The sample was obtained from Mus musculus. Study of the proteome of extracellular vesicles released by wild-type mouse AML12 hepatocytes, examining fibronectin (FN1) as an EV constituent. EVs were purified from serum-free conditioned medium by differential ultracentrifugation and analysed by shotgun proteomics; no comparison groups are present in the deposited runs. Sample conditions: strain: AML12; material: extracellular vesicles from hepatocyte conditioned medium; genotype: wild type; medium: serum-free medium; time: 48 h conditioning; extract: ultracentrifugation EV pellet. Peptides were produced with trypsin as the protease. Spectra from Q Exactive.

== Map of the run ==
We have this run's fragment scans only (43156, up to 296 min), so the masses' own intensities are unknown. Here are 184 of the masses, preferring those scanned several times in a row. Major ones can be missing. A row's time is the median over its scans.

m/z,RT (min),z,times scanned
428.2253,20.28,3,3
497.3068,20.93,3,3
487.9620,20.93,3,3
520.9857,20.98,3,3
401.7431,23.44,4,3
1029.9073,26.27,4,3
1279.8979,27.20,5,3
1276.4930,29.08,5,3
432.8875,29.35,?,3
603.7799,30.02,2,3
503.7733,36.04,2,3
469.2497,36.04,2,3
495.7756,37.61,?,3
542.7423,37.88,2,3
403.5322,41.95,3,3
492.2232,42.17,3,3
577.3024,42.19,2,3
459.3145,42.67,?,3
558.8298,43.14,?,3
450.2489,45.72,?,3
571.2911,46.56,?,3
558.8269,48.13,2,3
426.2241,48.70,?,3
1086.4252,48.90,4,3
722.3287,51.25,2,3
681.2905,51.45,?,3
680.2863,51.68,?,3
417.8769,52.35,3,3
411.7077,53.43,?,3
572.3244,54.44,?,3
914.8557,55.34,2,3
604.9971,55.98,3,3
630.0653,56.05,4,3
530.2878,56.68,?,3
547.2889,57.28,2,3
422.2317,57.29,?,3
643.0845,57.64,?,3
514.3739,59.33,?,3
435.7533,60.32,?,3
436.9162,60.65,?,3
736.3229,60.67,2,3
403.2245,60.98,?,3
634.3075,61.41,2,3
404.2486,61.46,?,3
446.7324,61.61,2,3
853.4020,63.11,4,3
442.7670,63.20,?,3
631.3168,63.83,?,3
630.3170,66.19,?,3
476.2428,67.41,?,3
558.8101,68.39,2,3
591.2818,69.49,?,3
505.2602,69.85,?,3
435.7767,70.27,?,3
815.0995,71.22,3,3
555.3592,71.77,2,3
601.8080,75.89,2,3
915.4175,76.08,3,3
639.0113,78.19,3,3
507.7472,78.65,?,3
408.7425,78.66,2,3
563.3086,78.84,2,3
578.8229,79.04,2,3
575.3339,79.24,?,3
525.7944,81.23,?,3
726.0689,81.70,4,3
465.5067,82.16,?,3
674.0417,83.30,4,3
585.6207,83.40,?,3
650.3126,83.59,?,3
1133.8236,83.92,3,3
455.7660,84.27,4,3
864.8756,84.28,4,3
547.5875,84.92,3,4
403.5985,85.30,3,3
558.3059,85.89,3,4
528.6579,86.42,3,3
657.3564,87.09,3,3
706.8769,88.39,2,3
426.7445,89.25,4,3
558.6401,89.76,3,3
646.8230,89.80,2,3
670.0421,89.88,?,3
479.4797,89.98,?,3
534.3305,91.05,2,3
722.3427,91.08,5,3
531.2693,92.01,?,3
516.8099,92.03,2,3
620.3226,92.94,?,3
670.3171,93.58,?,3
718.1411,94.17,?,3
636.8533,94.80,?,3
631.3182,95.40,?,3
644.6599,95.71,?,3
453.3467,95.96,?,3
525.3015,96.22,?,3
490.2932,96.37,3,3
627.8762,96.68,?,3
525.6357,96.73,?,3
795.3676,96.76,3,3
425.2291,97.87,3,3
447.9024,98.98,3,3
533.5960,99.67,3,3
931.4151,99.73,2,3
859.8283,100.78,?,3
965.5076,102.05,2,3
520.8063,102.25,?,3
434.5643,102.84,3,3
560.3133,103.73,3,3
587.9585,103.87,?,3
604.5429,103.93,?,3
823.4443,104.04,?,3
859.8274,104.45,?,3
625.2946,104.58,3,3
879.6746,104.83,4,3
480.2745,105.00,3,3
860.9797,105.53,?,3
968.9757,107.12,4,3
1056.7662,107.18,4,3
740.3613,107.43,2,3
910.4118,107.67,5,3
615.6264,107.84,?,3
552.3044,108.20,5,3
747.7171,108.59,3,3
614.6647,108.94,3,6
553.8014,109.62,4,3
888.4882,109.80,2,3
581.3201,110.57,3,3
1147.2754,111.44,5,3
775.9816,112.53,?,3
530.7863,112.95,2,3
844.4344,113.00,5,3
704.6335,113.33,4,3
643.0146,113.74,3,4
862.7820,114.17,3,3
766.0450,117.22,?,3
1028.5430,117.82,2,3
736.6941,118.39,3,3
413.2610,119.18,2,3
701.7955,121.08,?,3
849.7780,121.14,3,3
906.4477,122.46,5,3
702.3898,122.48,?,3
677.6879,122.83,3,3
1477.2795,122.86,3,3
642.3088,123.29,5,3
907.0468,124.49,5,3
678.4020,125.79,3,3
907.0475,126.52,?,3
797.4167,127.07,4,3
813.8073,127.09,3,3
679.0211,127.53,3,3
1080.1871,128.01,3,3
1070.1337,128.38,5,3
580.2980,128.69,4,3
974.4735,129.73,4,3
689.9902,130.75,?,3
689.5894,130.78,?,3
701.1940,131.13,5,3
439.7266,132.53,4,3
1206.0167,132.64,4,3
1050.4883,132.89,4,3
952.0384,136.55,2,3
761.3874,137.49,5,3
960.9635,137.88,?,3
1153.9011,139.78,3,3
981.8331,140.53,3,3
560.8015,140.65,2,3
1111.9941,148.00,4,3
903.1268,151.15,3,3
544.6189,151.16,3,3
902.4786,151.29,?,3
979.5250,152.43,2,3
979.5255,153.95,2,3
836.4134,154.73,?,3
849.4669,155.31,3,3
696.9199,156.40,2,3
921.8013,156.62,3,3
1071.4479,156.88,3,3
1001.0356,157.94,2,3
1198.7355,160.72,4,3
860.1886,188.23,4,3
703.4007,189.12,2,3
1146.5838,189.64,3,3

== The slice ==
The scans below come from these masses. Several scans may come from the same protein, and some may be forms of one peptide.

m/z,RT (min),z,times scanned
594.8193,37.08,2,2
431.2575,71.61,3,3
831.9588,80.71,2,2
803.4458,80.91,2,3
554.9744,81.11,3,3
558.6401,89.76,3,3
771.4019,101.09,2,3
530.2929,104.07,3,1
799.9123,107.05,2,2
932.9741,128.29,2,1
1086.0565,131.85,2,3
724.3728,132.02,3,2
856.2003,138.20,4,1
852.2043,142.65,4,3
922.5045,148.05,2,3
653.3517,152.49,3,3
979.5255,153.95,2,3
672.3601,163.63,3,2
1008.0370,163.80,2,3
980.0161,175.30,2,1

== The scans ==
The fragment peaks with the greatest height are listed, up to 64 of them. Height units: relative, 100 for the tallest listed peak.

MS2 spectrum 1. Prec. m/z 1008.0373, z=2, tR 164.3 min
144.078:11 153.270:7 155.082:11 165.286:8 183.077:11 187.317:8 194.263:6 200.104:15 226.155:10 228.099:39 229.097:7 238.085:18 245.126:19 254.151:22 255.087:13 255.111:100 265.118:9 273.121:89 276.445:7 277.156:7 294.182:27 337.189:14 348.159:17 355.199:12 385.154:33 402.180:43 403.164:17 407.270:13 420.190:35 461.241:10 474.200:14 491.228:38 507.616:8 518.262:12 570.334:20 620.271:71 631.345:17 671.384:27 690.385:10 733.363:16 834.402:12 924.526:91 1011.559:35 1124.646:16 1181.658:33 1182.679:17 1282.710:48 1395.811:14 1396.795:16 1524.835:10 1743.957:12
Call: [Carbamidomethyl]-NTFAEITGLSPGVTYLFK - 70%
Source protein: Fibronectin (Fn1, P11276), if the peptide is right
Labelled peaks:
144.078 11 a1
153.270 7 n/a
155.082 11 int. PG
165.286 8 n/a
183.077 11 n/a
187.317 8 n/a
194.263 6 n/a
200.104 15 n/a
226.155 10 n/a
228.099 39 n/a
229.097 7 n/a
238.085 18 n/a
245.126 19 a2
254.151 22 int. PGV
255.087 13 n/a
255.111 100 b2-H2O
265.118 9 int. TY
273.121 89 b2
276.445 7 n/a
277.156 7 y2-NH3
294.182 27 y2
337.189 14 n/a
348.159 17 int. FAE
355.199 12 int. GLSP
385.154 33 n/a
402.180 43 b3-H2O
403.164 17 b3-NH3
407.270 13 y3
420.190 35 b3
461.241 10 int. FAEI
474.200 14 b4-NH3
491.228 38 b4
507.616 8 n/a
518.262 12 int. PGVTY
570.334 20 y4
620.271 71 b5
631.345 17 int. PGVTYL
671.384 27 y5
690.385 10 n/a
733.363 16 b6
834.402 12 b7
924.526 91 y8
1011.559 35 y9
1124.646 16 y10
1181.658 33 y11
1182.679 17 n/a
1282.710 48 y12
1395.811 14 y13
1396.795 16 n/a
1524.835 10 y14
1743.957 12 n/a

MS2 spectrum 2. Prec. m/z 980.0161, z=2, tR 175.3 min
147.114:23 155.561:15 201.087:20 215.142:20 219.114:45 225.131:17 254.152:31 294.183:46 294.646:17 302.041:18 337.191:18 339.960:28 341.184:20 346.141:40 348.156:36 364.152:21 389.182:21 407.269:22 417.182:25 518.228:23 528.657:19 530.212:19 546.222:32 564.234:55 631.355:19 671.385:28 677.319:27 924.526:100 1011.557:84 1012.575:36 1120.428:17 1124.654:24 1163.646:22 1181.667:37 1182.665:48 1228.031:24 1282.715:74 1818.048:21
Call: N[Deamidated]TFAEITGLSPGVTYLFK - 98%
Source protein: Fibronectin (Fn1, P11276)
Labelled peaks:
147.114 23 y1
155.561 15 n/a
201.087 20 int. AE
215.142 20 int. IT
219.114 45 int. FA
225.131 17 n/a
254.152 31 int. PGV
294.183 46 y2
294.646 17 n/a
302.041 18 n/a
337.191 18 n/a
339.960 28 n/a
341.184 20 int. SPGV
346.141 40 b3-H2O
348.156 36 int. FAE
364.152 21 b3
389.182 21 n/a
407.269 22 y3
417.182 25 b4-H2O
518.228 23 n/a
528.657 19 n/a
530.212 19 n/a
546.222 32 b5-H2O
564.234 55 b5
631.355 19 n/a
671.385 28 y5
677.319 27 b6
924.526 100 y8
1011.557 84 y9
1012.575 36 n/a
1120.428 17 n/a
1124.654 24 y10
1163.646 22 y11-H2O
1181.667 37 y11
1182.665 48 y11 13C
1228.031 24 n/a
1282.715 74 y12
1818.048 21 n/a

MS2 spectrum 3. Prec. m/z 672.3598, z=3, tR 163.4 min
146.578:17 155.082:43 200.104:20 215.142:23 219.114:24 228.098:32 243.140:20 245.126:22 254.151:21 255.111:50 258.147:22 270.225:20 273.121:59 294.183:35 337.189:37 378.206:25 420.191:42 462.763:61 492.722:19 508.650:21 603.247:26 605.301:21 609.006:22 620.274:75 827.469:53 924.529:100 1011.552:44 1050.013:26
Call: [Carbamidomethyl]-NTFAEITGLSPGVTYLFK - 40%
Source protein: Fibronectin (Fn1, P11276), if the peptide is right
Labelled peaks:
146.578 17 n/a
155.082 43 int. PG
200.104 20 n/a
215.142 23 int. IT
219.114 24 int. FA
228.098 32 n/a
243.140 20 n/a
245.126 22 a2
254.151 21 int. PGV
255.111 50 b2-H2O
258.147 22 int. GLS
270.225 20 n/a
273.121 59 b2
294.183 35 y2
337.189 37 n/a
378.206 25 int. TYL
420.191 42 b3
462.763 61 y8 2+
492.722 19 n/a
508.650 21 n/a
603.247 26 b5-NH3
605.301 21 n/a
609.006 22 n/a
620.274 75 b5
827.469 53 y7
924.529 100 y8
1011.552 44 y9
1050.013 26 n/a

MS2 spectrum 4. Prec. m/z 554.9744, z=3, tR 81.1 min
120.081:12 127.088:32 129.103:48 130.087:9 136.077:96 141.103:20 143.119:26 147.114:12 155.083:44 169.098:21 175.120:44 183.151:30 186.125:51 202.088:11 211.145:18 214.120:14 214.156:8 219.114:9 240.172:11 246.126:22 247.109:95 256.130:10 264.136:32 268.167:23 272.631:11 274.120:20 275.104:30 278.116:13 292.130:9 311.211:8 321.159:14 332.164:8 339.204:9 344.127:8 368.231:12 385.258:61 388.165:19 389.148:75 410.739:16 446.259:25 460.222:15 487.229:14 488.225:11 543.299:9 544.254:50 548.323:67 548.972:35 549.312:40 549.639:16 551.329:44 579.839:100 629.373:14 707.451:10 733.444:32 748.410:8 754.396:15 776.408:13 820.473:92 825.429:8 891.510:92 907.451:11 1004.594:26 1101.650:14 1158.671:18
Call: QYNVGPLASK[Carbamidomethyl]YPLR - 90%
Source protein: Fibronectin (Fn1, P11276)
Labelled peaks:
120.081 12 n/a
127.088 32 int. GP-CO
129.103 48 n/a
130.087 9 n/a
136.077 96 immonium Y
141.103 20 n/a
143.119 26 n/a
147.114 12 n/a
155.083 44 int. GP
169.098 21 n/a
175.120 44 y1
183.151 30 int. PL-CO
186.125 51 int. NV-CO
202.088 11 n/a
211.145 18 int. PL
214.120 14 int. NV
214.156 8 n/a
219.114 9 n/a
240.172 11 n/a
246.126 22 n/a
247.109 95 n/a
256.130 10 n/a
264.136 32 a2
268.167 23 int. GPL
272.631 11 n/a
274.120 20 b2-H2O
275.104 30 b2-NH3
278.116 13 int. YN
292.130 9 b2
311.211 8 n/a
321.159 14 n/a
332.164 8 n/a
339.204 9 int. GPLA
344.127 8 n/a
368.231 12 y3-NH3
385.258 61 y3
388.165 19 b3-H2O
389.148 75 b3-NH3
410.739 16 y6 2+
446.259 25 y7 2+
460.222 15 n/a
487.229 14 b4-H2O
488.225 11 n/a
543.299 9 n/a
544.254 50 b5-H2O
548.323 67 y4
548.972 35 parent-H2O 3+
549.312 40 n/a
549.639 16 n/a
551.329 44 y9 2+
579.839 100 y10 2+
629.373 14 y11 2+
707.451 10 n/a
733.444 32 y5
748.410 8 n/a
754.396 15 b7-H2O
776.408 13 n/a
820.473 92 y6
825.429 8 b8-H2O
891.510 92 y7
907.451 11 n/a
1004.594 26 y8
1101.650 14 y9
1158.671 18 y10

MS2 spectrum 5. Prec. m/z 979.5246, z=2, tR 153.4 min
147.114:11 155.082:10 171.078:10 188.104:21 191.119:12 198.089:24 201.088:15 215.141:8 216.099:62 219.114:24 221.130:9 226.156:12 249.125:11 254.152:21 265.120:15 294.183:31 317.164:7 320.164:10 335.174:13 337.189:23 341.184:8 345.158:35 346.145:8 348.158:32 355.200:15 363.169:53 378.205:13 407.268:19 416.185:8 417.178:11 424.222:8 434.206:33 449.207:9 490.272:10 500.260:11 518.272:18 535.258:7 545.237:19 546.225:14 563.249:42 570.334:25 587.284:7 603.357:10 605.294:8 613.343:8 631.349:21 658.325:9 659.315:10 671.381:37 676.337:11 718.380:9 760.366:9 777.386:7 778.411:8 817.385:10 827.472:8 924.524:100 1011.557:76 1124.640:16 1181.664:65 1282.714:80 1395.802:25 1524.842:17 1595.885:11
Relative to scan 2, this peptide measures about 0.98 Da lighter. Recurring here: scan 2's y2, y3, y5, y8, y9, y10, y11 and y12. Shifted by that mass: scan 2's b3 to 363.17, b5 to 563.25, b6 to 676.34.
Call: NTFAEITGLSPGVTYLFK - 99%
Source protein: Fibronectin (Fn1, P11276)
Labelled peaks:
147.114 11 y1
155.082 10 int. PG
171.078 10 n/a
188.104 21 a2
191.119 12 int. FA-CO
198.089 24 b2-H2O
201.088 15 int. AE
215.141 8 int. IT
216.099 62 b2
219.114 24 int. FA
221.130 9 int. TF-CO
226.156 12 n/a
249.125 11 int. TF
254.152 21 int. PGV
265.120 15 int. TY
294.183 31 y2
317.164 7 n/a
320.164 10 int. TFA
335.174 13 a3
337.189 23 n/a
341.184 8 int. SPGV
345.158 35 b3-H2O
346.145 8 b3-NH3
348.158 32 int. FAE
355.200 15 int. GLSP
363.169 53 b3
378.205 13 int. TYL
407.268 19 y3
416.185 8 n/a
417.178 11 b4-NH3
424.222 8 n/a
434.206 33 b4
449.207 9 int. TFAE
490.272 10 n/a
500.260 11 n/a
518.272 18 n/a
535.258 7 a5
545.237 19 b5-H2O
546.225 14 b5-NH3
563.249 42 b5
570.334 25 y4
587.284 7 n/a
603.357 10 n/a
605.294 8 n/a
613.343 8 n/a
631.349 21 int. PGVTYL
658.325 9 b6-H2O
659.315 10 b6-NH3
671.381 37 y5
676.337 11 b6
718.380 9 n/a
760.366 9 n/a
777.386 7 b7
778.411 8 n/a
817.385 10 b8-NH3
827.472 8 y7
924.524 100 y8
1011.557 76 y9
1124.640 16 y10
1181.664 65 y11
1282.714 80 y12
1395.802 25 y13
1524.842 17 y14
1595.885 11 y15

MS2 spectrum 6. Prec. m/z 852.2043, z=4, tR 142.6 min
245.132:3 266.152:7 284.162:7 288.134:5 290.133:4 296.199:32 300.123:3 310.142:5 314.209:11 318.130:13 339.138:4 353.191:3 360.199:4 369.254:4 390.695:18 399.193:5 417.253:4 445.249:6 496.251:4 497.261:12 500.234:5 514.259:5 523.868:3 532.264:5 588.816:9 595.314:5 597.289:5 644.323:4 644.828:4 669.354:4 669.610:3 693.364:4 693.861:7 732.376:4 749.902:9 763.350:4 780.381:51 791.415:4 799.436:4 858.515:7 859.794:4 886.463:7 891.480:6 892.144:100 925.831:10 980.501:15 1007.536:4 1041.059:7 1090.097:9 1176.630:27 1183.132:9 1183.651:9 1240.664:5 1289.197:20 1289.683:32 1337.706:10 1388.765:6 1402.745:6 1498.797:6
Call: VTIMWTPPDSVVSGYRVEVLPVSLPGEHGQR - 99%
Source protein: Fibronectin (Fn1, P11276)
Labelled peaks:
245.132 3 int. IM
266.152 7 int. PVS-H2O
284.162 7 int. PVS
288.134 5 int. WT
290.133 4 int. MW-CO
296.199 32 b3-H2O
300.123 3 int. PDS
310.142 5 int. PPD
314.209 11 b3
318.130 13 int. MW
339.138 4 n/a
353.191 3 n/a
360.199 4 y3
369.254 4 n/a
390.695 18 y7 2+
399.193 5 int. PDSV
417.253 4 a4
445.249 6 b4
496.251 4 n/a
497.261 12 y4
500.234 5 n/a
514.259 5 n/a
523.868 3 n/a
532.264 5 int. TIMW
588.816 9 y11 2+
595.314 5 int. PPDSVV
597.289 5 n/a
644.323 4 n/a
644.828 4 n/a
669.354 4 n/a
669.610 3 n/a
693.364 4 n/a
693.861 7 n/a
732.376 4 b6
749.902 9 n/a
763.350 4 y7-NH3
780.381 51 y7
791.415 4 n/a
799.436 4 n/a
858.515 7 n/a
859.794 4 y24 3+
886.463 7 b16-H2O 2+
891.480 6 n/a
892.144 100 y25 3+
925.831 10 y26 3+
980.501 15 y9
1007.536 4 n/a
1041.059 7 n/a
1090.097 9 y20 2+
1176.630 27 y11
1183.132 9 y22 2+
1183.651 9 n/a
1240.664 5 y23 2+
1289.197 20 y24 2+
1289.683 32 y12
1337.706 10 y25 2+
1388.765 6 y13
1402.745 6 n/a
1498.797 6 n/a

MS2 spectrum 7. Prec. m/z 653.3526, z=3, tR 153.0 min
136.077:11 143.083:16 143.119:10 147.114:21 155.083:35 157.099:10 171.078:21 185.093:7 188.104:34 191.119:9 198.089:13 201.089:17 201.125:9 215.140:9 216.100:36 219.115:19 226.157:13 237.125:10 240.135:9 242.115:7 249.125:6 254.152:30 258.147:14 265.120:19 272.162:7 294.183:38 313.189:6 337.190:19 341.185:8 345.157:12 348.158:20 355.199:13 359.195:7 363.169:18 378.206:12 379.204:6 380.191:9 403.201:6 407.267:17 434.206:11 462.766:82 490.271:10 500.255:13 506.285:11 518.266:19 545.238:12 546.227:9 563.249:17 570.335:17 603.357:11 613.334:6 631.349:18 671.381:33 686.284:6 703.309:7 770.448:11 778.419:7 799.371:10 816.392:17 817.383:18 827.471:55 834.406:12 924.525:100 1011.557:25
Same neutral mass as scan 5, in a different charge state and at about the same time. Shared peaks include that scan's y1, y2, y3, y4, y5, y7, y8 and y9.
Call: NTFAEITGLSPGVTYLFK - 99%
Source protein: Fibronectin (Fn1, P11276)
Labelled peaks:
136.077 11 immonium Y
143.083 16 n/a
143.119 10 n/a
147.114 21 y1
155.083 35 int. PG
157.099 10 int. GV
171.078 21 n/a
185.093 7 int. SP
188.104 34 a2
191.119 9 int. FA-CO
198.089 13 b2-H2O
201.089 17 int. AE
201.125 9 int. LS
215.140 9 int. IT
216.100 36 b2
219.115 19 int. FA
226.157 13 n/a
237.125 10 int. TY-CO
240.135 9 int. GLS-H2O
242.115 7 int. SPG
249.125 6 int. TF
254.152 30 int. PGV
258.147 14 int. GLS
265.120 19 int. TY
272.162 7 int. ITG
294.183 38 y2
313.189 6 n/a
337.190 19 n/a
341.185 8 int. SPGV
345.157 12 b3-H2O
348.158 20 int. FAE
355.199 13 int. GLSP
359.195 7 int. TGLS
363.169 18 b3
378.206 12 int. TYL
379.204 6 n/a
380.191 9 n/a
403.201 6 n/a
407.267 17 y3
434.206 11 b4
462.766 82 y8 2+
490.271 10 n/a
500.255 13 n/a
506.285 11 y9 2+
518.266 19 int. PGVTY
545.238 12 b5-H2O
546.227 9 b5-NH3
563.249 17 b5
570.335 17 y4
603.357 11 n/a
613.334 6 n/a
631.349 18 int. PGVTYL
671.381 33 y5
686.284 6 n/a
703.309 7 n/a
770.448 11 y6
778.419 7 n/a
799.371 10 n/a
816.392 17 b8-H2O
817.383 18 b8-NH3
827.471 55 y7
834.406 12 b8
924.525 100 y8
1011.557 25 y9

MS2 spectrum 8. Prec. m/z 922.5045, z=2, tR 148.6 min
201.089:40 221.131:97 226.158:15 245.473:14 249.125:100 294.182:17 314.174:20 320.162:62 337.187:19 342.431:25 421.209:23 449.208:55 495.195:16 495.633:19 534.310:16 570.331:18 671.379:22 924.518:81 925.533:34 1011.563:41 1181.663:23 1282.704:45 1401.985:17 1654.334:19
Compared with scan 5, this peptide measures about 114.04 Da lighter. Recurring here: that scan's y2, y4, y5, y8, y9, y11 and y12. Shifted by that mass: that scan's b3 to 249.13 (b2 here), b4 to 320.16 (b3 here), b5 to 449.21 (b4 here).
Call: TFAEITGLSPGVTYLFK - 99%
Source protein: Fibronectin (Fn1, P11276)
Labelled peaks:
201.089 40 int. AE
221.131 97 a2
226.158 15 n/a
245.473 14 n/a
249.125 100 b2
294.182 17 y2
314.174 20 int. AEI
320.162 62 b3
337.187 19 n/a
342.431 25 n/a
421.209 23 a4
449.208 55 b4
495.195 16 n/a
495.633 19 n/a
534.310 16 n/a
570.331 18 y4
671.379 22 y5
924.518 81 y8
925.533 34 n/a
1011.563 41 y9
1181.663 23 y11
1282.704 45 y12
1401.985 17 n/a
1654.334 19 n/a

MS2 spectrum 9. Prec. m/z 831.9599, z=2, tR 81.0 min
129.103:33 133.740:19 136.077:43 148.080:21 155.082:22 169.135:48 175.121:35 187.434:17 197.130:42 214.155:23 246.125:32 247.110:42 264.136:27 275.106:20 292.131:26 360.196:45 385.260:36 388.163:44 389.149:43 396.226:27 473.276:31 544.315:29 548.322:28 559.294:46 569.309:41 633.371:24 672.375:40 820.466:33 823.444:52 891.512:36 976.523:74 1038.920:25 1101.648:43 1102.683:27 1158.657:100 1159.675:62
The same neutral mass as scan 4, at another charge and at about the same time. Recurring here: that scan's b2, y1, y3, y4, y6, y7, y9 and y10.
Call: QYNVGPLASK[Carbamidomethyl]YPLR - 75%
Source protein: Fibronectin (Fn1, P11276), if the peptide is right
Labelled peaks:
129.103 33 n/a
133.740 19 n/a
136.077 43 immonium Y
148.080 21 n/a
155.082 22 int. GP
169.135 48 n/a
175.121 35 y1
187.434 17 n/a
197.130 42 n/a
214.155 23 n/a
246.125 32 n/a
247.110 42 n/a
264.136 27 a2
275.106 20 b2-NH3
292.131 26 b2
360.196 45 n/a
385.260 36 y3
388.163 44 b3-H2O
389.149 43 b3-NH3
396.226 27 n/a
473.276 31 n/a
544.315 29 n/a
548.322 28 y4
559.294 46 n/a
569.309 41 n/a
633.371 24 n/a
672.375 40 n/a
820.466 33 y6
823.444 52 parent-NH3 2+
891.512 36 y7
976.523 74 n/a
1038.920 25 n/a
1101.648 43 y9
1102.683 27 n/a
1158.657 100 y10
1159.675 62 n/a

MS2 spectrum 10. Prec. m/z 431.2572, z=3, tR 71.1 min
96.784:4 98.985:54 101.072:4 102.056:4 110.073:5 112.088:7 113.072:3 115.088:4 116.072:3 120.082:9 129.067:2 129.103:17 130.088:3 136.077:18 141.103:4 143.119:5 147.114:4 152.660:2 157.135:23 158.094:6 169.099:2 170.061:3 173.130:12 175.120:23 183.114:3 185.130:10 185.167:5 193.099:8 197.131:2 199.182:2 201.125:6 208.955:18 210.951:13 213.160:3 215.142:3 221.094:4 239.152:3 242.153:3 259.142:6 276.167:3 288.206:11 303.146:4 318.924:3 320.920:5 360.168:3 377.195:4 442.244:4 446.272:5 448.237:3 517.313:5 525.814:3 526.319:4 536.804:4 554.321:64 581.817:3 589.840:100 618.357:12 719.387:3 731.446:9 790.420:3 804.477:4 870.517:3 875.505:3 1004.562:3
Call: IAGYRLTAGLTR - 99%
Source protein: Fibronectin (Fn1, P11276)
Labelled peaks:
96.784 4 n/a
98.985 54 n/a
101.072 4 int. AG-CO
102.056 4 n/a
110.073 5 n/a
112.088 7 immonium R-NH3
113.072 3 n/a
115.088 4 n/a
116.072 3 n/a
120.082 9 n/a
129.067 2 int. AG
129.103 17 n/a
130.088 3 n/a
136.077 18 immonium Y
141.103 4 n/a
143.119 5 n/a
147.114 4 n/a
152.660 2 n/a
157.135 23 a2
158.094 6 y1-NH3
169.099 2 n/a
170.061 3 n/a
173.130 12 n/a
175.120 23 y1
183.114 3 n/a
185.130 10 b2
185.167 5 n/a
193.099 8 int. GY-CO
197.131 2 int. LT-H2O
199.182 2 n/a
201.125 6 n/a
208.955 18 n/a
210.951 13 n/a
213.160 3 n/a
215.142 3 int. LT
221.094 4 int. GY
239.152 3 n/a
242.153 3 b3
259.142 6 y2-NH3
276.167 3 y2
288.206 11 n/a
303.146 4 n/a
318.924 3 n/a
320.920 5 n/a
360.168 3 n/a
377.195 4 int. GYR
442.244 4 n/a
446.272 5 y4
448.237 3 int. AGYR
517.313 5 y5
525.814 3 y9 2+
526.319 4 n/a
536.804 4 n/a
554.321 64 y10 2+
581.817 3 n/a
589.840 100 y11 2+
618.357 12 y6
719.387 3 n/a
731.446 9 y7
790.420 3 n/a
804.477 4 n/a
870.517 3 y8-NH3
875.505 3 n/a
1004.562 3 n/a

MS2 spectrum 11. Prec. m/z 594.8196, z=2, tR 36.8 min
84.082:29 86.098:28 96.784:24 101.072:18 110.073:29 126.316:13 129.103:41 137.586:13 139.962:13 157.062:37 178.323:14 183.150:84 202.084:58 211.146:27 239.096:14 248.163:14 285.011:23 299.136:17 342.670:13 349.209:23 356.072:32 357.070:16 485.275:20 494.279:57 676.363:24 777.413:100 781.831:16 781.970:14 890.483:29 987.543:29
Call: SNPLTAQQTTK - 99%
Source protein: Fibronectin (Fn1, P11276)
Labelled peaks:
84.082 29 immonium K-NH3
86.098 28 immonium L/I
96.784 24 n/a
101.072 18 immonium Q
110.073 29 n/a
126.316 13 n/a
129.103 41 y1-H2O
137.586 13 n/a
139.962 13 n/a
157.062 37 n/a
178.323 14 n/a
183.150 84 int. PL-CO
202.084 58 b2
211.146 27 int. PL
239.096 14 n/a
248.163 14 y2
285.011 23 n/a
299.136 17 b3
342.670 13 n/a
349.209 23 y3
356.072 32 n/a
357.070 16 n/a
485.275 20 y9-H2O 2+
494.279 57 y9 2+
676.363 24 y6
777.413 100 y7
781.831 16 n/a
781.970 14 n/a
890.483 29 n/a
987.543 29 y9

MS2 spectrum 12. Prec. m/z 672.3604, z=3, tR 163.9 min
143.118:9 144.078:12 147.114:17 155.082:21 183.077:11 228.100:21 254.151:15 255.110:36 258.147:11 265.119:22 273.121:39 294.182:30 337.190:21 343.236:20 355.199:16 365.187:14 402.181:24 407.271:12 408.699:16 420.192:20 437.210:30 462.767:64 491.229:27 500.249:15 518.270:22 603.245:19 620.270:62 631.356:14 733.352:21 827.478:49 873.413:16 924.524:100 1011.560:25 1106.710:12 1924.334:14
Relative to scan 7, this peptide measures about 57.02 Da heavier. Recurring here: scan 7's y1, y2, y3, y7, y8, y8 2+ and y9. Shifted by that mass: scan 7's b2 to 273.12, b3 to 420.19, b4 to 491.23, b5 to 620.27.
Call: [Carbamidomethyl]-NTFAEITGLSPGVTYLFK - 75%
Source protein: Fibronectin (Fn1, P11276), if the peptide is right
Labelled peaks:
143.118 9 n/a
144.078 12 a1
147.114 17 y1
155.082 21 int. PG
183.077 11 n/a
228.100 21 n/a
254.151 15 int. PGV
255.110 36 b2-H2O
258.147 11 int. GLS
265.119 22 int. TY
273.121 39 b2
294.182 30 y2
337.190 21 n/a
343.236 20 n/a
355.199 16 int. GLSP
365.187 14 n/a
402.181 24 b3-H2O
407.271 12 y3
408.699 16 n/a
420.192 20 b3
437.210 30 n/a
462.767 64 y8 2+
491.229 27 b4
500.249 15 n/a
518.270 22 n/a
603.245 19 b5-NH3
620.270 62 b5
631.356 14 n/a
733.352 21 b6
827.478 49 y7
873.413 16 b8-H2O
924.524 100 y8
1011.560 25 y9
1106.710 12 n/a
1924.334 14 n/a

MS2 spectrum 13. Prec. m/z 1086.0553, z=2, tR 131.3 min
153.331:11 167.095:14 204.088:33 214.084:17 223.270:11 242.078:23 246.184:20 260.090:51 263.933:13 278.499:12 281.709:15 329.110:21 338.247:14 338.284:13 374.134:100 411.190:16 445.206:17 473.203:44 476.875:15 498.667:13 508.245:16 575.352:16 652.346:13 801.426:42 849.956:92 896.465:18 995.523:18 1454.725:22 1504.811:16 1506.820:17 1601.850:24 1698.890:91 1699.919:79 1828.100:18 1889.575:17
Call: [Carbamidomethyl]-SDNVPPPTDLQFVELTDVK - 35%
Source protein: Fibronectin (Fn1, P11276), if the peptide is right
Labelled peaks:
153.331 11 n/a
167.095 14 n/a
204.088 33 n/a
214.084 17 n/a
223.270 11 n/a
242.078 23 b2-H2O
246.184 20 y2
260.090 51 b2
263.933 13 n/a
278.499 12 n/a
281.709 15 n/a
329.110 21 n/a
338.247 14 n/a
338.284 13 n/a
374.134 100 b3
411.190 16 int. PPTD
445.206 17 a4
473.203 44 b4
476.875 15 n/a
498.667 13 n/a
508.245 16 int. PPPTD
575.352 16 y5
652.346 13 n/a
801.426 42 y14 2+
849.956 92 y15 2+
896.465 18 n/a
995.523 18 n/a
1454.725 22 n/a
1504.811 16 y13
1506.820 17 n/a
1601.850 24 y14
1698.890 91 y15
1699.919 79 n/a
1828.100 18 n/a
1889.575 17 n/a

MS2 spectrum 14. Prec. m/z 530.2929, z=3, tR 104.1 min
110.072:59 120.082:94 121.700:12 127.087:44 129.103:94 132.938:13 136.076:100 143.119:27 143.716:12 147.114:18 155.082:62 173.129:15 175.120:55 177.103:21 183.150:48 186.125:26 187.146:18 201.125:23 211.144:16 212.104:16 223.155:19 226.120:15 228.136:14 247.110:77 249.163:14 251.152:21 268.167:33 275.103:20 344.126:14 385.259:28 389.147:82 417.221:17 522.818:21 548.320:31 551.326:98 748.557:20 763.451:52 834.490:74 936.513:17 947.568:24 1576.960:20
Relative to scan 4, this peptide measures about 74.04 Da lighter. Recurring here: that scan's y1, y3 and y4.
Call: [Gln->pyro-Glu]-QYNVGPLASKYPLR - 99%
Source protein: Fibronectin (Fn1, P11276)
Labelled peaks:
110.072 59 n/a
120.082 94 n/a
121.700 12 n/a
127.087 44 int. GP-CO
129.103 94 n/a
132.938 13 n/a
136.076 100 immonium Y
143.119 27 n/a
143.716 12 n/a
147.114 18 n/a
155.082 62 int. GP
173.129 15 n/a
175.120 55 y1
177.103 21 n/a
183.150 48 int. PL-CO
186.125 26 n/a
187.146 18 n/a
201.125 23 n/a
211.144 16 int. PL
212.104 16 n/a
223.155 19 n/a
226.120 15 n/a
228.136 14 n/a
247.110 77 a2
249.163 14 n/a
251.152 21 n/a
268.167 33 int. GPL
275.103 20 b2
344.126 14 n/a
385.259 28 y3
389.147 82 b3
417.221 17 n/a
522.818 21 y9 2+
548.320 31 y4
551.326 98 y10 2+
748.557 20 n/a
763.451 52 y6
834.490 74 y7
936.513 17 n/a
947.568 24 y8
1576.960 20 n/a

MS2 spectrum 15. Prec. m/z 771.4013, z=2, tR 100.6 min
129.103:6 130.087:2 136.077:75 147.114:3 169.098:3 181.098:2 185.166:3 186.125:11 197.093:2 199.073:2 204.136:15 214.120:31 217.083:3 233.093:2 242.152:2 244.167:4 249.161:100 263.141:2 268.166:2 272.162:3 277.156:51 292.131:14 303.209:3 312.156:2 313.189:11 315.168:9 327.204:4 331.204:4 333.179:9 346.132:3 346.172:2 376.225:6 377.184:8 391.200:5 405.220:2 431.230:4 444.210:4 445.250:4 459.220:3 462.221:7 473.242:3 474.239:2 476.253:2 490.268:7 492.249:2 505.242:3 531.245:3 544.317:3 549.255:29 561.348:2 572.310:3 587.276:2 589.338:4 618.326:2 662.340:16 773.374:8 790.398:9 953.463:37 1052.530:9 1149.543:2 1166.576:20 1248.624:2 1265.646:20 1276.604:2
Call: YIVNVYQISEEGK - 99%
Source protein: Fibronectin (Fn1, P11276)
Labelled peaks:
129.103 6 y1-H2O
130.087 2 y1-NH3
136.077 75 immonium Y
147.114 3 y1
169.098 3 n/a
181.098 2 n/a
185.166 3 n/a
186.125 11 y2-H2O
197.093 2 n/a
199.073 2 int. SE-H2O
204.136 15 y2
214.120 31 int. VN
217.083 3 int. SE
233.093 2 n/a
242.152 2 int. QI
244.167 4 n/a
249.161 100 a2
263.141 2 int. VY
268.166 2 n/a
272.162 3 n/a
277.156 51 b2
292.131 14 int. YQ
303.209 3 n/a
312.156 2 n/a
313.189 11 int. VNV
315.168 9 y3-H2O
327.204 4 int. IVN
331.204 4 n/a
333.179 9 y3
346.132 3 n/a
346.172 2 n/a
376.225 6 b3
377.184 8 int. NVY
391.200 5 int. VYQ
405.220 2 n/a
431.230 4 n/a
444.210 4 y4-H2O
445.250 4 n/a
459.220 3 n/a
462.221 7 y4
473.242 3 b4-NH3
474.239 2 n/a
476.253 2 int. VNVY
490.268 7 b4
492.249 2 int. YQIS
505.242 3 int. NVYQ
531.245 3 y5-H2O
544.317 3 n/a
549.255 29 y5
561.348 2 n/a
572.310 3 b5-NH3
587.276 2 n/a
589.338 4 b5
618.326 2 n/a
662.340 16 y6
773.374 8 y7-NH3
790.398 9 y7
953.463 37 y8
1052.530 9 y9
1149.543 2 y10-NH3
1166.576 20 y10
1248.624 2 y11-NH3
1265.646 20 y11
1276.604 2 n/a

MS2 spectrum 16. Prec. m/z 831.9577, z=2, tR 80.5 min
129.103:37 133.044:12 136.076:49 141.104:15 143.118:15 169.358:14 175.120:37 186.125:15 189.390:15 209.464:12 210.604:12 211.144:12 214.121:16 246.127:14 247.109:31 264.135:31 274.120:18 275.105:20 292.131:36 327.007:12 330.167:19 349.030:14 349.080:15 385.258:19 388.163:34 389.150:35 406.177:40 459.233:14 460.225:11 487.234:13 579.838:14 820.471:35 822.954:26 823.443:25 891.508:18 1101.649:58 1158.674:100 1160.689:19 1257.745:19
Same neutral mass as scan 4, at another charge. Recurring here: scan 4's b2, y1, y3, y6, y7, y9, y10 and y10 2+.
Call: QYNVGPLASK[Carbamidomethyl]YPLR - 70%
Source protein: Fibronectin (Fn1, P11276), if the peptide is right
Labelled peaks:
129.103 37 n/a
133.044 12 n/a
136.076 49 immonium Y
141.104 15 n/a
143.118 15 n/a
169.358 14 n/a
175.120 37 y1
186.125 15 int. NV-CO
189.390 15 n/a
209.464 12 n/a
210.604 12 n/a
211.144 12 int. PL
214.121 16 int. NV
246.127 14 n/a
247.109 31 n/a
264.135 31 a2
274.120 18 b2-H2O
275.105 20 b2-NH3
292.131 36 b2
327.007 12 n/a
330.167 19 n/a
349.030 14 n/a
349.080 15 n/a
385.258 19 y3
388.163 34 b3-H2O
389.150 35 b3-NH3
406.177 40 b3
459.233 14 n/a
460.225 11 n/a
487.234 13 b4-H2O
579.838 14 y10 2+
820.471 35 y6
822.954 26 parent-H2O 2+
823.443 25 parent-NH3 2+
891.508 18 y7
1101.649 58 y9
1158.674 100 y10
1160.689 19 n/a
1257.745 19 y11

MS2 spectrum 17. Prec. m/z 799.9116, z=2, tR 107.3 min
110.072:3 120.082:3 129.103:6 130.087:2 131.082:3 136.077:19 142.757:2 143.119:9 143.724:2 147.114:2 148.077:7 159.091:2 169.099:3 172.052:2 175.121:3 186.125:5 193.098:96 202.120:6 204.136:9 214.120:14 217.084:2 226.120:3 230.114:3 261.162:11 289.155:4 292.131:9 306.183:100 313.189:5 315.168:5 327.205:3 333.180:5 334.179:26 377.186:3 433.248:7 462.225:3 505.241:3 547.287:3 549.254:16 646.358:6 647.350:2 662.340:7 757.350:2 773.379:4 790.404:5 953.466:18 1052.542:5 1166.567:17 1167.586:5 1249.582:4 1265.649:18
Compared with scan 15, the neutral mass is about 57.02 Da heavier. Recurring here: that scan's y4, y5, y6, y7, y8, y9, y10 and y11. Moved by the same mass: scan 15's b2 to 334.18, b3 to 433.25, b4 to 547.29, b5 to 646.36.
Call: [Carbamidomethyl]-YIVNVYQISEEGK - 70%
Source protein: Fibronectin (Fn1, P11276), if the peptide is right
Labelled peaks:
110.072 3 n/a
120.082 3 n/a
129.103 6 y1-H2O
130.087 2 y1-NH3
131.082 3 n/a
136.077 19 immonium Y
142.757 2 n/a
143.119 9 n/a
143.724 2 n/a
147.114 2 y1
148.077 7 n/a
159.091 2 n/a
169.099 3 n/a
172.052 2 n/a
175.121 3 n/a
186.125 5 y2-H2O
193.098 96 a1
202.120 6 n/a
204.136 9 y2
214.120 14 int. VN
217.084 2 int. SE
226.120 3 n/a
230.114 3 n/a
261.162 11 n/a
289.155 4 n/a
292.131 9 int. YQ
306.183 100 a2
313.189 5 int. VNV
315.168 5 y3-H2O
327.205 3 int. IVN
333.180 5 y3
334.179 26 b2
377.186 3 int. NVY
433.248 7 b3
462.225 3 y4
505.241 3 int. NVYQ
547.287 3 b4
549.254 16 y5
646.358 6 b5
647.350 2 n/a
662.340 7 y6
757.350 2 n/a
773.379 4 y7-NH3
790.404 5 y7
953.466 18 y8
1052.542 5 y9
1166.567 17 y10
1167.586 5 n/a
1249.582 4 n/a
1265.649 18 y11

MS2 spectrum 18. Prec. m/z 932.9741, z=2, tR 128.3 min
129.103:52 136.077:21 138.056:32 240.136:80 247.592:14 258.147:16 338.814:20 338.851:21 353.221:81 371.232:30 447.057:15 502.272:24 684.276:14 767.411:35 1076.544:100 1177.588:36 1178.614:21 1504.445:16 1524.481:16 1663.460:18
Call: [Carbamidomethyl]-VTIMWTPPDSVVSGYR - 40%
Source protein: Fibronectin (Fn1, P11276), if the peptide is right
Labelled peaks:
129.103 52 a1
136.077 21 immonium Y
138.056 32 n/a
240.136 80 b2-H2O
247.592 14 n/a
258.147 16 b2
338.814 20 n/a
338.851 21 n/a
353.221 81 b3-H2O
371.232 30 b3
447.057 15 n/a
502.272 24 b4
684.276 14 n/a
767.411 35 y7
1076.544 100 y10
1177.588 36 y11
1178.614 21 n/a
1504.445 16 n/a
1524.481 16 n/a
1663.460 18 n/a

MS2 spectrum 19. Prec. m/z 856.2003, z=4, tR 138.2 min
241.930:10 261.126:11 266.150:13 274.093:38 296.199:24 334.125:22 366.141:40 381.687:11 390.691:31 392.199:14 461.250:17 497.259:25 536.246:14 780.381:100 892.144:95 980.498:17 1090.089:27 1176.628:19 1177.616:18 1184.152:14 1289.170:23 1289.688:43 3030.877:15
Compared with scan 6, this peptide measures about 15.98 Da heavier. The peaks in common include scan 6's y7, y7 2+, y9, y11, y12, y20 2+, y24 2+ and y25 3+.
Call: VTIM[Oxidation]WTPPDSVVSGYRVEVLPVSLPGEHGQR - 90%
Source protein: Fibronectin (Fn1, P11276)
Labelled peaks:
241.930 10 n/a
261.126 11 int. IM[Oxidation]
266.150 13 n/a
274.093 38 n/a
296.199 24 b3-H2O
334.125 22 int. M[Oxidation]W
366.141 40 n/a
381.687 11 y7-H2O 2+
390.691 31 y7 2+
392.199 14 n/a
461.250 17 b4
497.259 25 y4
536.246 14 n/a
780.381 100 y7
892.144 95 y25 3+
980.498 17 y9
1090.089 27 y20 2+
1176.628 19 y11
1177.616 18 n/a
1184.152 14 n/a
1289.170 23 y24 2+
1289.688 43 y12
3030.877 15 n/a

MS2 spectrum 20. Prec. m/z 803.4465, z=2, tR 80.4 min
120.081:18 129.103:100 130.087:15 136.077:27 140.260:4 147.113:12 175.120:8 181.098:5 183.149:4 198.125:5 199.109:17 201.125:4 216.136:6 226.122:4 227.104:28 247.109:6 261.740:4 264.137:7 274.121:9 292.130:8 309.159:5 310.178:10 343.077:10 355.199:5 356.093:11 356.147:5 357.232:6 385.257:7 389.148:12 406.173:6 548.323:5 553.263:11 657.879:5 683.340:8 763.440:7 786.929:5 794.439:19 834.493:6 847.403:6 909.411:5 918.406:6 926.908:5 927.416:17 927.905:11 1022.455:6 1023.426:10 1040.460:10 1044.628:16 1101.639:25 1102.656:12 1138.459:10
Against scan 4, this peptide measures about 57.02 Da lighter. Recurring here: scan 4's b2, y1, y3 and y4. Moved by the same mass: that scan's y6 to 763.44, y7 to 834.49, y9 to 1044.63, y10 to 1101.64.
Call: QYNVGPLASKYPLR - 99%
Source protein: Fibronectin (Fn1, P11276)
Labelled peaks:
120.081 18 n/a
129.103 100 n/a
130.087 15 n/a
136.077 27 immonium Y
140.260 4 n/a
147.113 12 n/a
175.120 8 y1
181.098 5 n/a
183.149 4 n/a
198.125 5 n/a
199.109 17 n/a
201.125 4 n/a
216.136 6 n/a
226.122 4 n/a
227.104 28 n/a
247.109 6 n/a
261.740 4 n/a
264.137 7 a2
274.121 9 b2-H2O
292.130 8 b2
309.159 5 n/a
310.178 10 n/a
343.077 10 n/a
355.199 5 n/a
356.093 11 n/a
356.147 5 n/a
357.232 6 n/a
385.257 7 y3
389.148 12 b3-NH3
406.173 6 b3
548.323 5 y4
553.263 11 n/a
657.879 5 y12 2+
683.340 8 n/a
763.440 7 y6
786.929 5 n/a
794.439 19 parent-H2O 2+
834.493 6 y7
847.403 6 n/a
909.411 5 n/a
918.406 6 n/a
926.908 5 n/a
927.416 17 n/a
927.905 11 n/a
1022.455 6 n/a
1023.426 10 n/a
1040.460 10 n/a
1044.628 16 y9
1101.639 25 y10
1102.656 12 n/a
1138.459 10 n/a

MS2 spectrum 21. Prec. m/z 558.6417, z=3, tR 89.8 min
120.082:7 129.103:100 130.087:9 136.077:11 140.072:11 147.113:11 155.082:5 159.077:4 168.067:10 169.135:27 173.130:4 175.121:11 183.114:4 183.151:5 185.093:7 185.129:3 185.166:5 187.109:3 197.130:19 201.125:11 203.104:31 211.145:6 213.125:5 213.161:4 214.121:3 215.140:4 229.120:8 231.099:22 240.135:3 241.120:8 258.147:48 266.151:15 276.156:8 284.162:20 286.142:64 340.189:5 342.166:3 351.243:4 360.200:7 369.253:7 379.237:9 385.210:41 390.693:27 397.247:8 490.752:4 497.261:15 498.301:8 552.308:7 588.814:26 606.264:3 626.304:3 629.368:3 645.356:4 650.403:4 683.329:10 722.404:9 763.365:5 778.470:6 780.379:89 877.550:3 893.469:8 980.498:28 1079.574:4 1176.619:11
Against scan 6, this peptide measures about 1731.88 Da lighter. Recurring here: that scan's y3, y4, y7, y7 2+, y9, y11 and y11 2+.
Call: [Carbamidomethyl]-VEVLPVSLPGEHGQR - 65% / VE[Carbamidomethyl]VLPVSLPGEHGQR - 10%
Source protein: Fibronectin (Fn1, P11276), if the peptide is right
Labelled peaks (first sequence):
120.082 7 n/a
129.103 100 a1
130.087 9 n/a
136.077 11 n/a
140.072 11 n/a
147.113 11 n/a
155.082 5 int. PG
159.077 4 n/a
168.067 10 n/a
169.135 27 int. PV-CO
173.130 4 int. SL-CO
175.121 11 y1
183.114 4 int. SL-H2O
183.151 5 int. LP-CO
185.093 7 n/a
185.129 3 n/a
185.166 5 int. VL-CO
187.109 3 int. VS
197.130 19 int. PV
201.125 11 int. SL
203.104 31 n/a
211.145 6 int. LP
213.125 5 n/a
213.161 4 int. VL
214.121 3 n/a
215.140 4 n/a
229.120 8 int. EV
231.099 22 n/a
240.135 3 n/a
241.120 8 n/a
258.147 48 a2
266.151 15 int. PVS-H2O
276.156 8 n/a
284.162 20 int. PVS
286.142 64 b2
340.189 5 n/a
342.166 3 y6 2+
351.243 4 n/a
360.200 7 y3
369.253 7 n/a
379.237 9 n/a
385.210 41 b3
390.693 27 y7 2+
397.247 8 int. LPVS
490.752 4 y9 2+
497.261 15 y4
498.301 8 n/a
552.308 7 n/a
588.814 26 y11 2+
606.264 3 int. PGEHGQ
626.304 3 y5
629.368 3 n/a
645.356 4 y12 2+
650.403 4 n/a
683.329 10 y6
722.404 9 n/a
763.365 5 n/a
778.470 6 n/a
780.379 89 y7
877.550 3 n/a
893.469 8 y8
980.498 28 y9
1079.574 4 y10
1176.619 11 y11

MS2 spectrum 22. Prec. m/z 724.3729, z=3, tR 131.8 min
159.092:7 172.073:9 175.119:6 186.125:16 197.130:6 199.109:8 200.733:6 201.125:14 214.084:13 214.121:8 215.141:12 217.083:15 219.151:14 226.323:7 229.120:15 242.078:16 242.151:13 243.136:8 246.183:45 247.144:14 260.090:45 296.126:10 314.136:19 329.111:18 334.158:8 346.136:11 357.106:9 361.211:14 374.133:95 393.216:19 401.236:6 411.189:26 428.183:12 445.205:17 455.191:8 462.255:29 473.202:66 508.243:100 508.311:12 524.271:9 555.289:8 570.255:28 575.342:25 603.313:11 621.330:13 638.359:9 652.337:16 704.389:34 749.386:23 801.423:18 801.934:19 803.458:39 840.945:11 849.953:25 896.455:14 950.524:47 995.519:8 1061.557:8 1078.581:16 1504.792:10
Call: [Carbamidomethyl]-SDNVPPPTDLQFVELTDVK - 70%
Source protein: Fibronectin (Fn1, P11276), if the peptide is right
Labelled peaks:
159.092 7 n/a
172.073 9 n/a
175.119 6 n/a
186.125 16 int. NV-CO
197.130 6 int. VP
199.109 8 int. PT
200.733 6 n/a
201.125 14 int. DL-CO
214.084 13 n/a
214.121 8 int. NV
215.141 12 int. LT
217.083 15 int. TD
219.151 14 int. FV-CO
226.323 7 n/a
229.120 15 int. DL
242.078 16 b2-H2O
242.151 13 int. LQ
243.136 8 int. EL
246.183 45 y2
247.144 14 int. FV
260.090 45 b2
296.126 10 int. PTD-H2O
314.136 19 int. PTD
329.111 18 n/a
334.158 8 n/a
346.136 11 a3
357.106 9 b3-NH3
361.211 14 y3
374.133 95 b3
393.216 19 int. PPPT
401.236 6 n/a
411.189 26 int. PPTD
428.183 12 n/a
445.205 17 a4
455.191 8 b4-H2O
462.255 29 y4
473.202 66 b4
508.243 100 int. PPPTD
508.311 12 n/a
524.271 9 int. PPTDL
555.289 8 n/a
570.255 28 b5
575.342 25 y5
603.313 11 n/a
621.330 13 int. PPPTDL
638.359 9 n/a
652.337 16 int. PPTDLQ
704.389 34 y6
749.386 23 n/a
801.423 18 y14 2+
801.934 19 n/a
803.458 39 y7
840.945 11 y15-H2O 2+
849.953 25 y15 2+
896.455 14 n/a
950.524 47 y8
995.519 8 n/a
1061.557 8 y9-NH3
1078.581 16 y9
1504.792 10 y13

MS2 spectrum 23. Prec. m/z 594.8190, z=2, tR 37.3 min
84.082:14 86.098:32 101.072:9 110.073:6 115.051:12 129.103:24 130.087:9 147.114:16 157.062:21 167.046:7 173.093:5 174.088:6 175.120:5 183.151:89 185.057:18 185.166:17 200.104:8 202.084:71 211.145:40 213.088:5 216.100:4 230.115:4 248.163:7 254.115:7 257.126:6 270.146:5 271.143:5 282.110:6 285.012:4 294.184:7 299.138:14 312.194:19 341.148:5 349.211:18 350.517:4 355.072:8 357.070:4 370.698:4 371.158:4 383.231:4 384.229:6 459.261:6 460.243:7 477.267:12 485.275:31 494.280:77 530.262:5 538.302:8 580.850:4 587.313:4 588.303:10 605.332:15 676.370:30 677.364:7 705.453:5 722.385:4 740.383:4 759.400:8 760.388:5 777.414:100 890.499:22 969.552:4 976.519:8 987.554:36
The same precursor as scan 11. Recurring here: that scan's b2, b3, y2, y3, y6, y7, y9 and y9 2+.
Call: SNPLTAQQTTK - 99%
Source protein: Fibronectin (Fn1, P11276)
Labelled peaks:
84.082 14 immonium K-NH3
86.098 32 immonium L/I
101.072 9 immonium Q
110.073 6 n/a
115.051 12 n/a
129.103 24 y1-H2O
130.087 9 y1-NH3
147.114 16 y1
157.062 21 n/a
167.046 7 n/a
173.093 5 int. TA
174.088 6 a2
175.120 5 n/a
183.151 89 int. PL-CO
185.057 18 b2-NH3
185.166 17 n/a
200.104 8 int. AQ
202.084 71 b2
211.145 40 int. PL
213.088 5 n/a
216.100 4 n/a
230.115 4 int. QT
248.163 7 y2
254.115 7 n/a
257.126 6 int. QQ
270.146 5 n/a
271.143 5 a3
282.110 6 b3-NH3
285.012 4 n/a
294.184 7 int. PLT-H2O
299.138 14 b3
312.194 19 int. PLT
341.148 5 n/a
349.211 18 y3
350.517 4 n/a
355.072 8 n/a
357.070 4 n/a
370.698 4 n/a
371.158 4 n/a
383.231 4 int. PLTA
384.229 6 n/a
459.261 6 y4-H2O
460.243 7 y4-NH3
477.267 12 y4
485.275 31 y9-H2O 2+
494.280 77 y9 2+
530.262 5 n/a
538.302 8 n/a
580.850 4 n/a
587.313 4 y5-H2O
588.303 10 y5-NH3
605.332 15 y5
676.370 30 y6
677.364 7 n/a
705.453 5 n/a
722.385 4 n/a
740.383 4 n/a
759.400 8 y7-H2O
760.388 5 y7-NH3
777.414 100 y7
890.499 22 y8
969.552 4 y9-H2O
976.519 8 n/a
987.554 36 y9

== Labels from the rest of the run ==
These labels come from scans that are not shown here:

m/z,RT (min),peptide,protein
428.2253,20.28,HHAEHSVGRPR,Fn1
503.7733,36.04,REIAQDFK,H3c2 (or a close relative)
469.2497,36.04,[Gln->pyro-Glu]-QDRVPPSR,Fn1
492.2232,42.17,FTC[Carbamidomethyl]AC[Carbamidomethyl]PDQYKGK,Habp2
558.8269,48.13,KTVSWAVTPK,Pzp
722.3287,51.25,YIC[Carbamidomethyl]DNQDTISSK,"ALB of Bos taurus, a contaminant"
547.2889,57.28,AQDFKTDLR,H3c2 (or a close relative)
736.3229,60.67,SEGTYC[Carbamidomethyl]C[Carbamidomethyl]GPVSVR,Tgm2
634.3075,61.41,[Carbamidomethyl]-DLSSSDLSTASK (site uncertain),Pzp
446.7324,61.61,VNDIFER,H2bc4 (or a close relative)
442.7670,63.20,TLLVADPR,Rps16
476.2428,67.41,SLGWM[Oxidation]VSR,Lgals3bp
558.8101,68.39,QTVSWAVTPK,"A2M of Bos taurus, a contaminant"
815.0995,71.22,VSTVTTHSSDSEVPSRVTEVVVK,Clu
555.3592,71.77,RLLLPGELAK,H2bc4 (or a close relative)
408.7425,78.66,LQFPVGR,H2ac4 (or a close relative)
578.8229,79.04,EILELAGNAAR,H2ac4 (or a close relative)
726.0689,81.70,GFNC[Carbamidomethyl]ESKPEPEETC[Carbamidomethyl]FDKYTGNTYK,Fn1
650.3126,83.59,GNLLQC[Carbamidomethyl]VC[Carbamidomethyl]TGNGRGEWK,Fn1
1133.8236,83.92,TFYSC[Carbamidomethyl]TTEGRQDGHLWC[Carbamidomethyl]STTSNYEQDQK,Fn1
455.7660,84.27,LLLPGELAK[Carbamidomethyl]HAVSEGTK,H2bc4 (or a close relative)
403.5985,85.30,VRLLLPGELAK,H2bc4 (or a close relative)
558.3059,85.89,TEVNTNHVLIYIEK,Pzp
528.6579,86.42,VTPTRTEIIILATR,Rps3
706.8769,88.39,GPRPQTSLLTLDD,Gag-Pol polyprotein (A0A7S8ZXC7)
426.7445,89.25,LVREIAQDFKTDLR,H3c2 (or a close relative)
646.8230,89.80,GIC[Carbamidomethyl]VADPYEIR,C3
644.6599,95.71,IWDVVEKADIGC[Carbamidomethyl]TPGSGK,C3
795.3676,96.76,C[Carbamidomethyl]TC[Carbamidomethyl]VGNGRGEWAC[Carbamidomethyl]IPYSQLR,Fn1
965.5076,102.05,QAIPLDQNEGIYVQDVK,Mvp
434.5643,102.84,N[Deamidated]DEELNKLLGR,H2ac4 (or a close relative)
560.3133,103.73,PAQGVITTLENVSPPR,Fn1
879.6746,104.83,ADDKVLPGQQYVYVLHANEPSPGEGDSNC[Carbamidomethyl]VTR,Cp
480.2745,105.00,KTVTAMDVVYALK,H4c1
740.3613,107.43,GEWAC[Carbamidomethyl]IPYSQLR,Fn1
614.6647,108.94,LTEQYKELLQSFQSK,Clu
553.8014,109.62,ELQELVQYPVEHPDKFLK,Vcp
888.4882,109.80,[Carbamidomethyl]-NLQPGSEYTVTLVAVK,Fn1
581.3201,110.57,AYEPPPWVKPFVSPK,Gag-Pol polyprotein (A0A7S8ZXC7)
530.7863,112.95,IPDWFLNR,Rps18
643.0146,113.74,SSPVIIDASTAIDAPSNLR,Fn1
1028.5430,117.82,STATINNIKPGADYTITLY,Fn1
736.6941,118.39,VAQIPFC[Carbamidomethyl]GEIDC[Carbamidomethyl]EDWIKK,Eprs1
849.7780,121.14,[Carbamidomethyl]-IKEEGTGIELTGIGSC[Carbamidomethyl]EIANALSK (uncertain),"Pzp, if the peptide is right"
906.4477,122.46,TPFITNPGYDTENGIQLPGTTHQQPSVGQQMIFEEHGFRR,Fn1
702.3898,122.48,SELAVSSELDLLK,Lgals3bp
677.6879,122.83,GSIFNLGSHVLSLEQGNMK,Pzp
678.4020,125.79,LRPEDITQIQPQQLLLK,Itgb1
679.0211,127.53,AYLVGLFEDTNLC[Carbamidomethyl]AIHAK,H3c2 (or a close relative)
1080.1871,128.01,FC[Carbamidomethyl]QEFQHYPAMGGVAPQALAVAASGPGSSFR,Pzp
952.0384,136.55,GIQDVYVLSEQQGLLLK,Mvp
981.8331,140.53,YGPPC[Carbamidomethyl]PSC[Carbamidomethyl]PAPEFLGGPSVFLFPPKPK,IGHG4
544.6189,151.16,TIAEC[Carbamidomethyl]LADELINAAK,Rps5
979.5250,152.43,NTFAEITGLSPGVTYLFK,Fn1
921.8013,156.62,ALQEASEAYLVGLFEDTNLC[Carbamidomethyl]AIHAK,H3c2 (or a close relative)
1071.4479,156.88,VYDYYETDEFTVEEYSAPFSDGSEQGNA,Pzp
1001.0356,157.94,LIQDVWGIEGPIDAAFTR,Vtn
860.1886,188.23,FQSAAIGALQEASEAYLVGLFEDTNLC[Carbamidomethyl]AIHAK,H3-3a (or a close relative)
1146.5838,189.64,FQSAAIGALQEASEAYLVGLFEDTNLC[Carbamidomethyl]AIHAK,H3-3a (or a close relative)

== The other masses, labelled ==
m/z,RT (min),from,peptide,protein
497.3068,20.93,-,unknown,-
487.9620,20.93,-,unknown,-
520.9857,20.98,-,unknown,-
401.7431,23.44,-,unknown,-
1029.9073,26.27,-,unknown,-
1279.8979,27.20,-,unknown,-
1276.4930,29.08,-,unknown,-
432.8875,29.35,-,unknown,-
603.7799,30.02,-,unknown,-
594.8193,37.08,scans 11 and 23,SNPLTAQQTTK,Fn1
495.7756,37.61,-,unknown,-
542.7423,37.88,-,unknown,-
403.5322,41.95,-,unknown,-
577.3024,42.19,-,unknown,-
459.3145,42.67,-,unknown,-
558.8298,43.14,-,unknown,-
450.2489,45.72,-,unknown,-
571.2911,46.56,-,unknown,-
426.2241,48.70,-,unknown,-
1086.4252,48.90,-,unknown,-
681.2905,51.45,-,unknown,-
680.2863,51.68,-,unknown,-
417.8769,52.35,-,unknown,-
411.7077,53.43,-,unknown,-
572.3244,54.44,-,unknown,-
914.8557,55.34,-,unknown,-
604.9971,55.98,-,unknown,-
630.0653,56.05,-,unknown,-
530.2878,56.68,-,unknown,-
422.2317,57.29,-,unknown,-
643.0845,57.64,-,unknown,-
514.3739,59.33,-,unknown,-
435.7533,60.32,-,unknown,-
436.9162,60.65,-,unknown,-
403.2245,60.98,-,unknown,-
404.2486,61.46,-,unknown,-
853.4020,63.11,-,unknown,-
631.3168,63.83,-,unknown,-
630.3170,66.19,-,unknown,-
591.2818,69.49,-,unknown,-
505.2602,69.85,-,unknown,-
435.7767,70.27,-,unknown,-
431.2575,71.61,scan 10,IAGYRLTAGLTR,Fn1
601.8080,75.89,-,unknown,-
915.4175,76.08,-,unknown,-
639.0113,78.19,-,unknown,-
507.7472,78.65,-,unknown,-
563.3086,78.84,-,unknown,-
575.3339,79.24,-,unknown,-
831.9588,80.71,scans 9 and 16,QYNVGPLASK[Carbamidomethyl]YPLR (uncertain),"Fn1, if the peptide is right"
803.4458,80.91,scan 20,QYNVGPLASKYPLR,Fn1
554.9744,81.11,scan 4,QYNVGPLASK[Carbamidomethyl]YPLR,Fn1
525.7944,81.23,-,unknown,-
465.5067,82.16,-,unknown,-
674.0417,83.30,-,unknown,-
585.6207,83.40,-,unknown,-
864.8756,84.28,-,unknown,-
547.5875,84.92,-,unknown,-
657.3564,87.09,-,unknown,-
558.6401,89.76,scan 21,[Carbamidomethyl]-VEVLPVSLPGEHGQR (uncertain),"Fn1, if the peptide is right"
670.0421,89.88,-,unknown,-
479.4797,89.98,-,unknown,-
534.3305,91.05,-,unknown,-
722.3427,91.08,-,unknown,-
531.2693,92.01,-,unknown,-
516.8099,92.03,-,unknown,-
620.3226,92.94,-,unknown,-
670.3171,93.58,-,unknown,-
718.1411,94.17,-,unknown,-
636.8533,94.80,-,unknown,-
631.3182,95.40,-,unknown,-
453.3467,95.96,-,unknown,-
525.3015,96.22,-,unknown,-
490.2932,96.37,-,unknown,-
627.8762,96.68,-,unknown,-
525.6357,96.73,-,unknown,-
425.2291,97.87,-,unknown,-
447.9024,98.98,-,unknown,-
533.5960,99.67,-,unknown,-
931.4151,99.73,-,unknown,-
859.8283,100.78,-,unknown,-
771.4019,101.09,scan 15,YIVNVYQISEEGK,Fn1
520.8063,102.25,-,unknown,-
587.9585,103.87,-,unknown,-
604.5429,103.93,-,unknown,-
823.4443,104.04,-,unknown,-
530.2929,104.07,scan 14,[Gln->pyro-Glu]-QYNVGPLASKYPLR,Fn1
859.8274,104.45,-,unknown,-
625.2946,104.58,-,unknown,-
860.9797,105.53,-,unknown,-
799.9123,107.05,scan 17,[Carbamidomethyl]-YIVNVYQISEEGK (uncertain),"Fn1, if the peptide is right"
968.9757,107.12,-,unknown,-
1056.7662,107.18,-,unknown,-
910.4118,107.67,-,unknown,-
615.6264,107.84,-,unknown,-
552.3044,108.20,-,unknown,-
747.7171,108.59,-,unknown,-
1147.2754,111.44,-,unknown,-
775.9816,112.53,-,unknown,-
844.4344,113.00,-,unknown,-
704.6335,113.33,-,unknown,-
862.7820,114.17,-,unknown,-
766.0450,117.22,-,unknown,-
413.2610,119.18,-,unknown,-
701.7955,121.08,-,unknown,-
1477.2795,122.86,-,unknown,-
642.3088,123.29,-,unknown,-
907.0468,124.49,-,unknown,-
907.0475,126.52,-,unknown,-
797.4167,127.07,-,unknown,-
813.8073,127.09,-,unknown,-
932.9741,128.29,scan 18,[Carbamidomethyl]-VTIMWTPPDSVVSGYR (only a guess),"Fn1, if the peptide is right"
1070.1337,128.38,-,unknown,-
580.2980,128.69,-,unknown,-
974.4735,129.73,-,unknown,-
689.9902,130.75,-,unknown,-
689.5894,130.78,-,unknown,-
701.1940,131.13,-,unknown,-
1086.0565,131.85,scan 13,[Carbamidomethyl]-SDNVPPPTDLQFVELTDVK (only a guess),"Fn1, if the peptide is right"
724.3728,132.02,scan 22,[Carbamidomethyl]-SDNVPPPTDLQFVELTDVK (uncertain),"Fn1, if the peptide is right"
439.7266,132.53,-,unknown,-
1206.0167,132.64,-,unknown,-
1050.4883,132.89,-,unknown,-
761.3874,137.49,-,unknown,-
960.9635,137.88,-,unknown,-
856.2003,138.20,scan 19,VTIM[Oxidation]WTPPDSVVSGYRVEVLPVSLPGEHGQR,Fn1
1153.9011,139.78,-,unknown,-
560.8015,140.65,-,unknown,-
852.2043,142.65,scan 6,VTIMWTPPDSVVSGYRVEVLPVSLPGEHGQR,Fn1
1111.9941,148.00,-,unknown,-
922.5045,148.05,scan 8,TFAEITGLSPGVTYLFK,Fn1
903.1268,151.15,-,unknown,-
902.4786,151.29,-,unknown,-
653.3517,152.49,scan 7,NTFAEITGLSPGVTYLFK,Fn1
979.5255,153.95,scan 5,NTFAEITGLSPGVTYLFK,Fn1
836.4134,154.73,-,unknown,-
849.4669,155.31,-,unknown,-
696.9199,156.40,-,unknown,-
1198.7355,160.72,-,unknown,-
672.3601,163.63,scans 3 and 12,[Carbamidomethyl]-NTFAEITGLSPGVTYLFK (uncertain),"Fn1, if the peptide is right"
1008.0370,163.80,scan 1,[Carbamidomethyl]-NTFAEITGLSPGVTYLFK (uncertain),"Fn1, if the peptide is right"
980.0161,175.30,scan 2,N[Deamidated]TFAEITGLSPGVTYLFK,Fn1
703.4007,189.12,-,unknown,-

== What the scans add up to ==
- Scans 2, 4, 5, 6, 7, 8, 10, 11, 14, 15, 19, 20 and 23: 7 peptides of Fibronectin (Fn1, P11276). These scans cover residues 785-797, 922-952, 958-975, 985-995, 1023-1034 and 1040-1053 of its 2477 residues. Scans 1, 3, 9, 12, 13, 16, 17, 18, 21 and 22 may belong here too.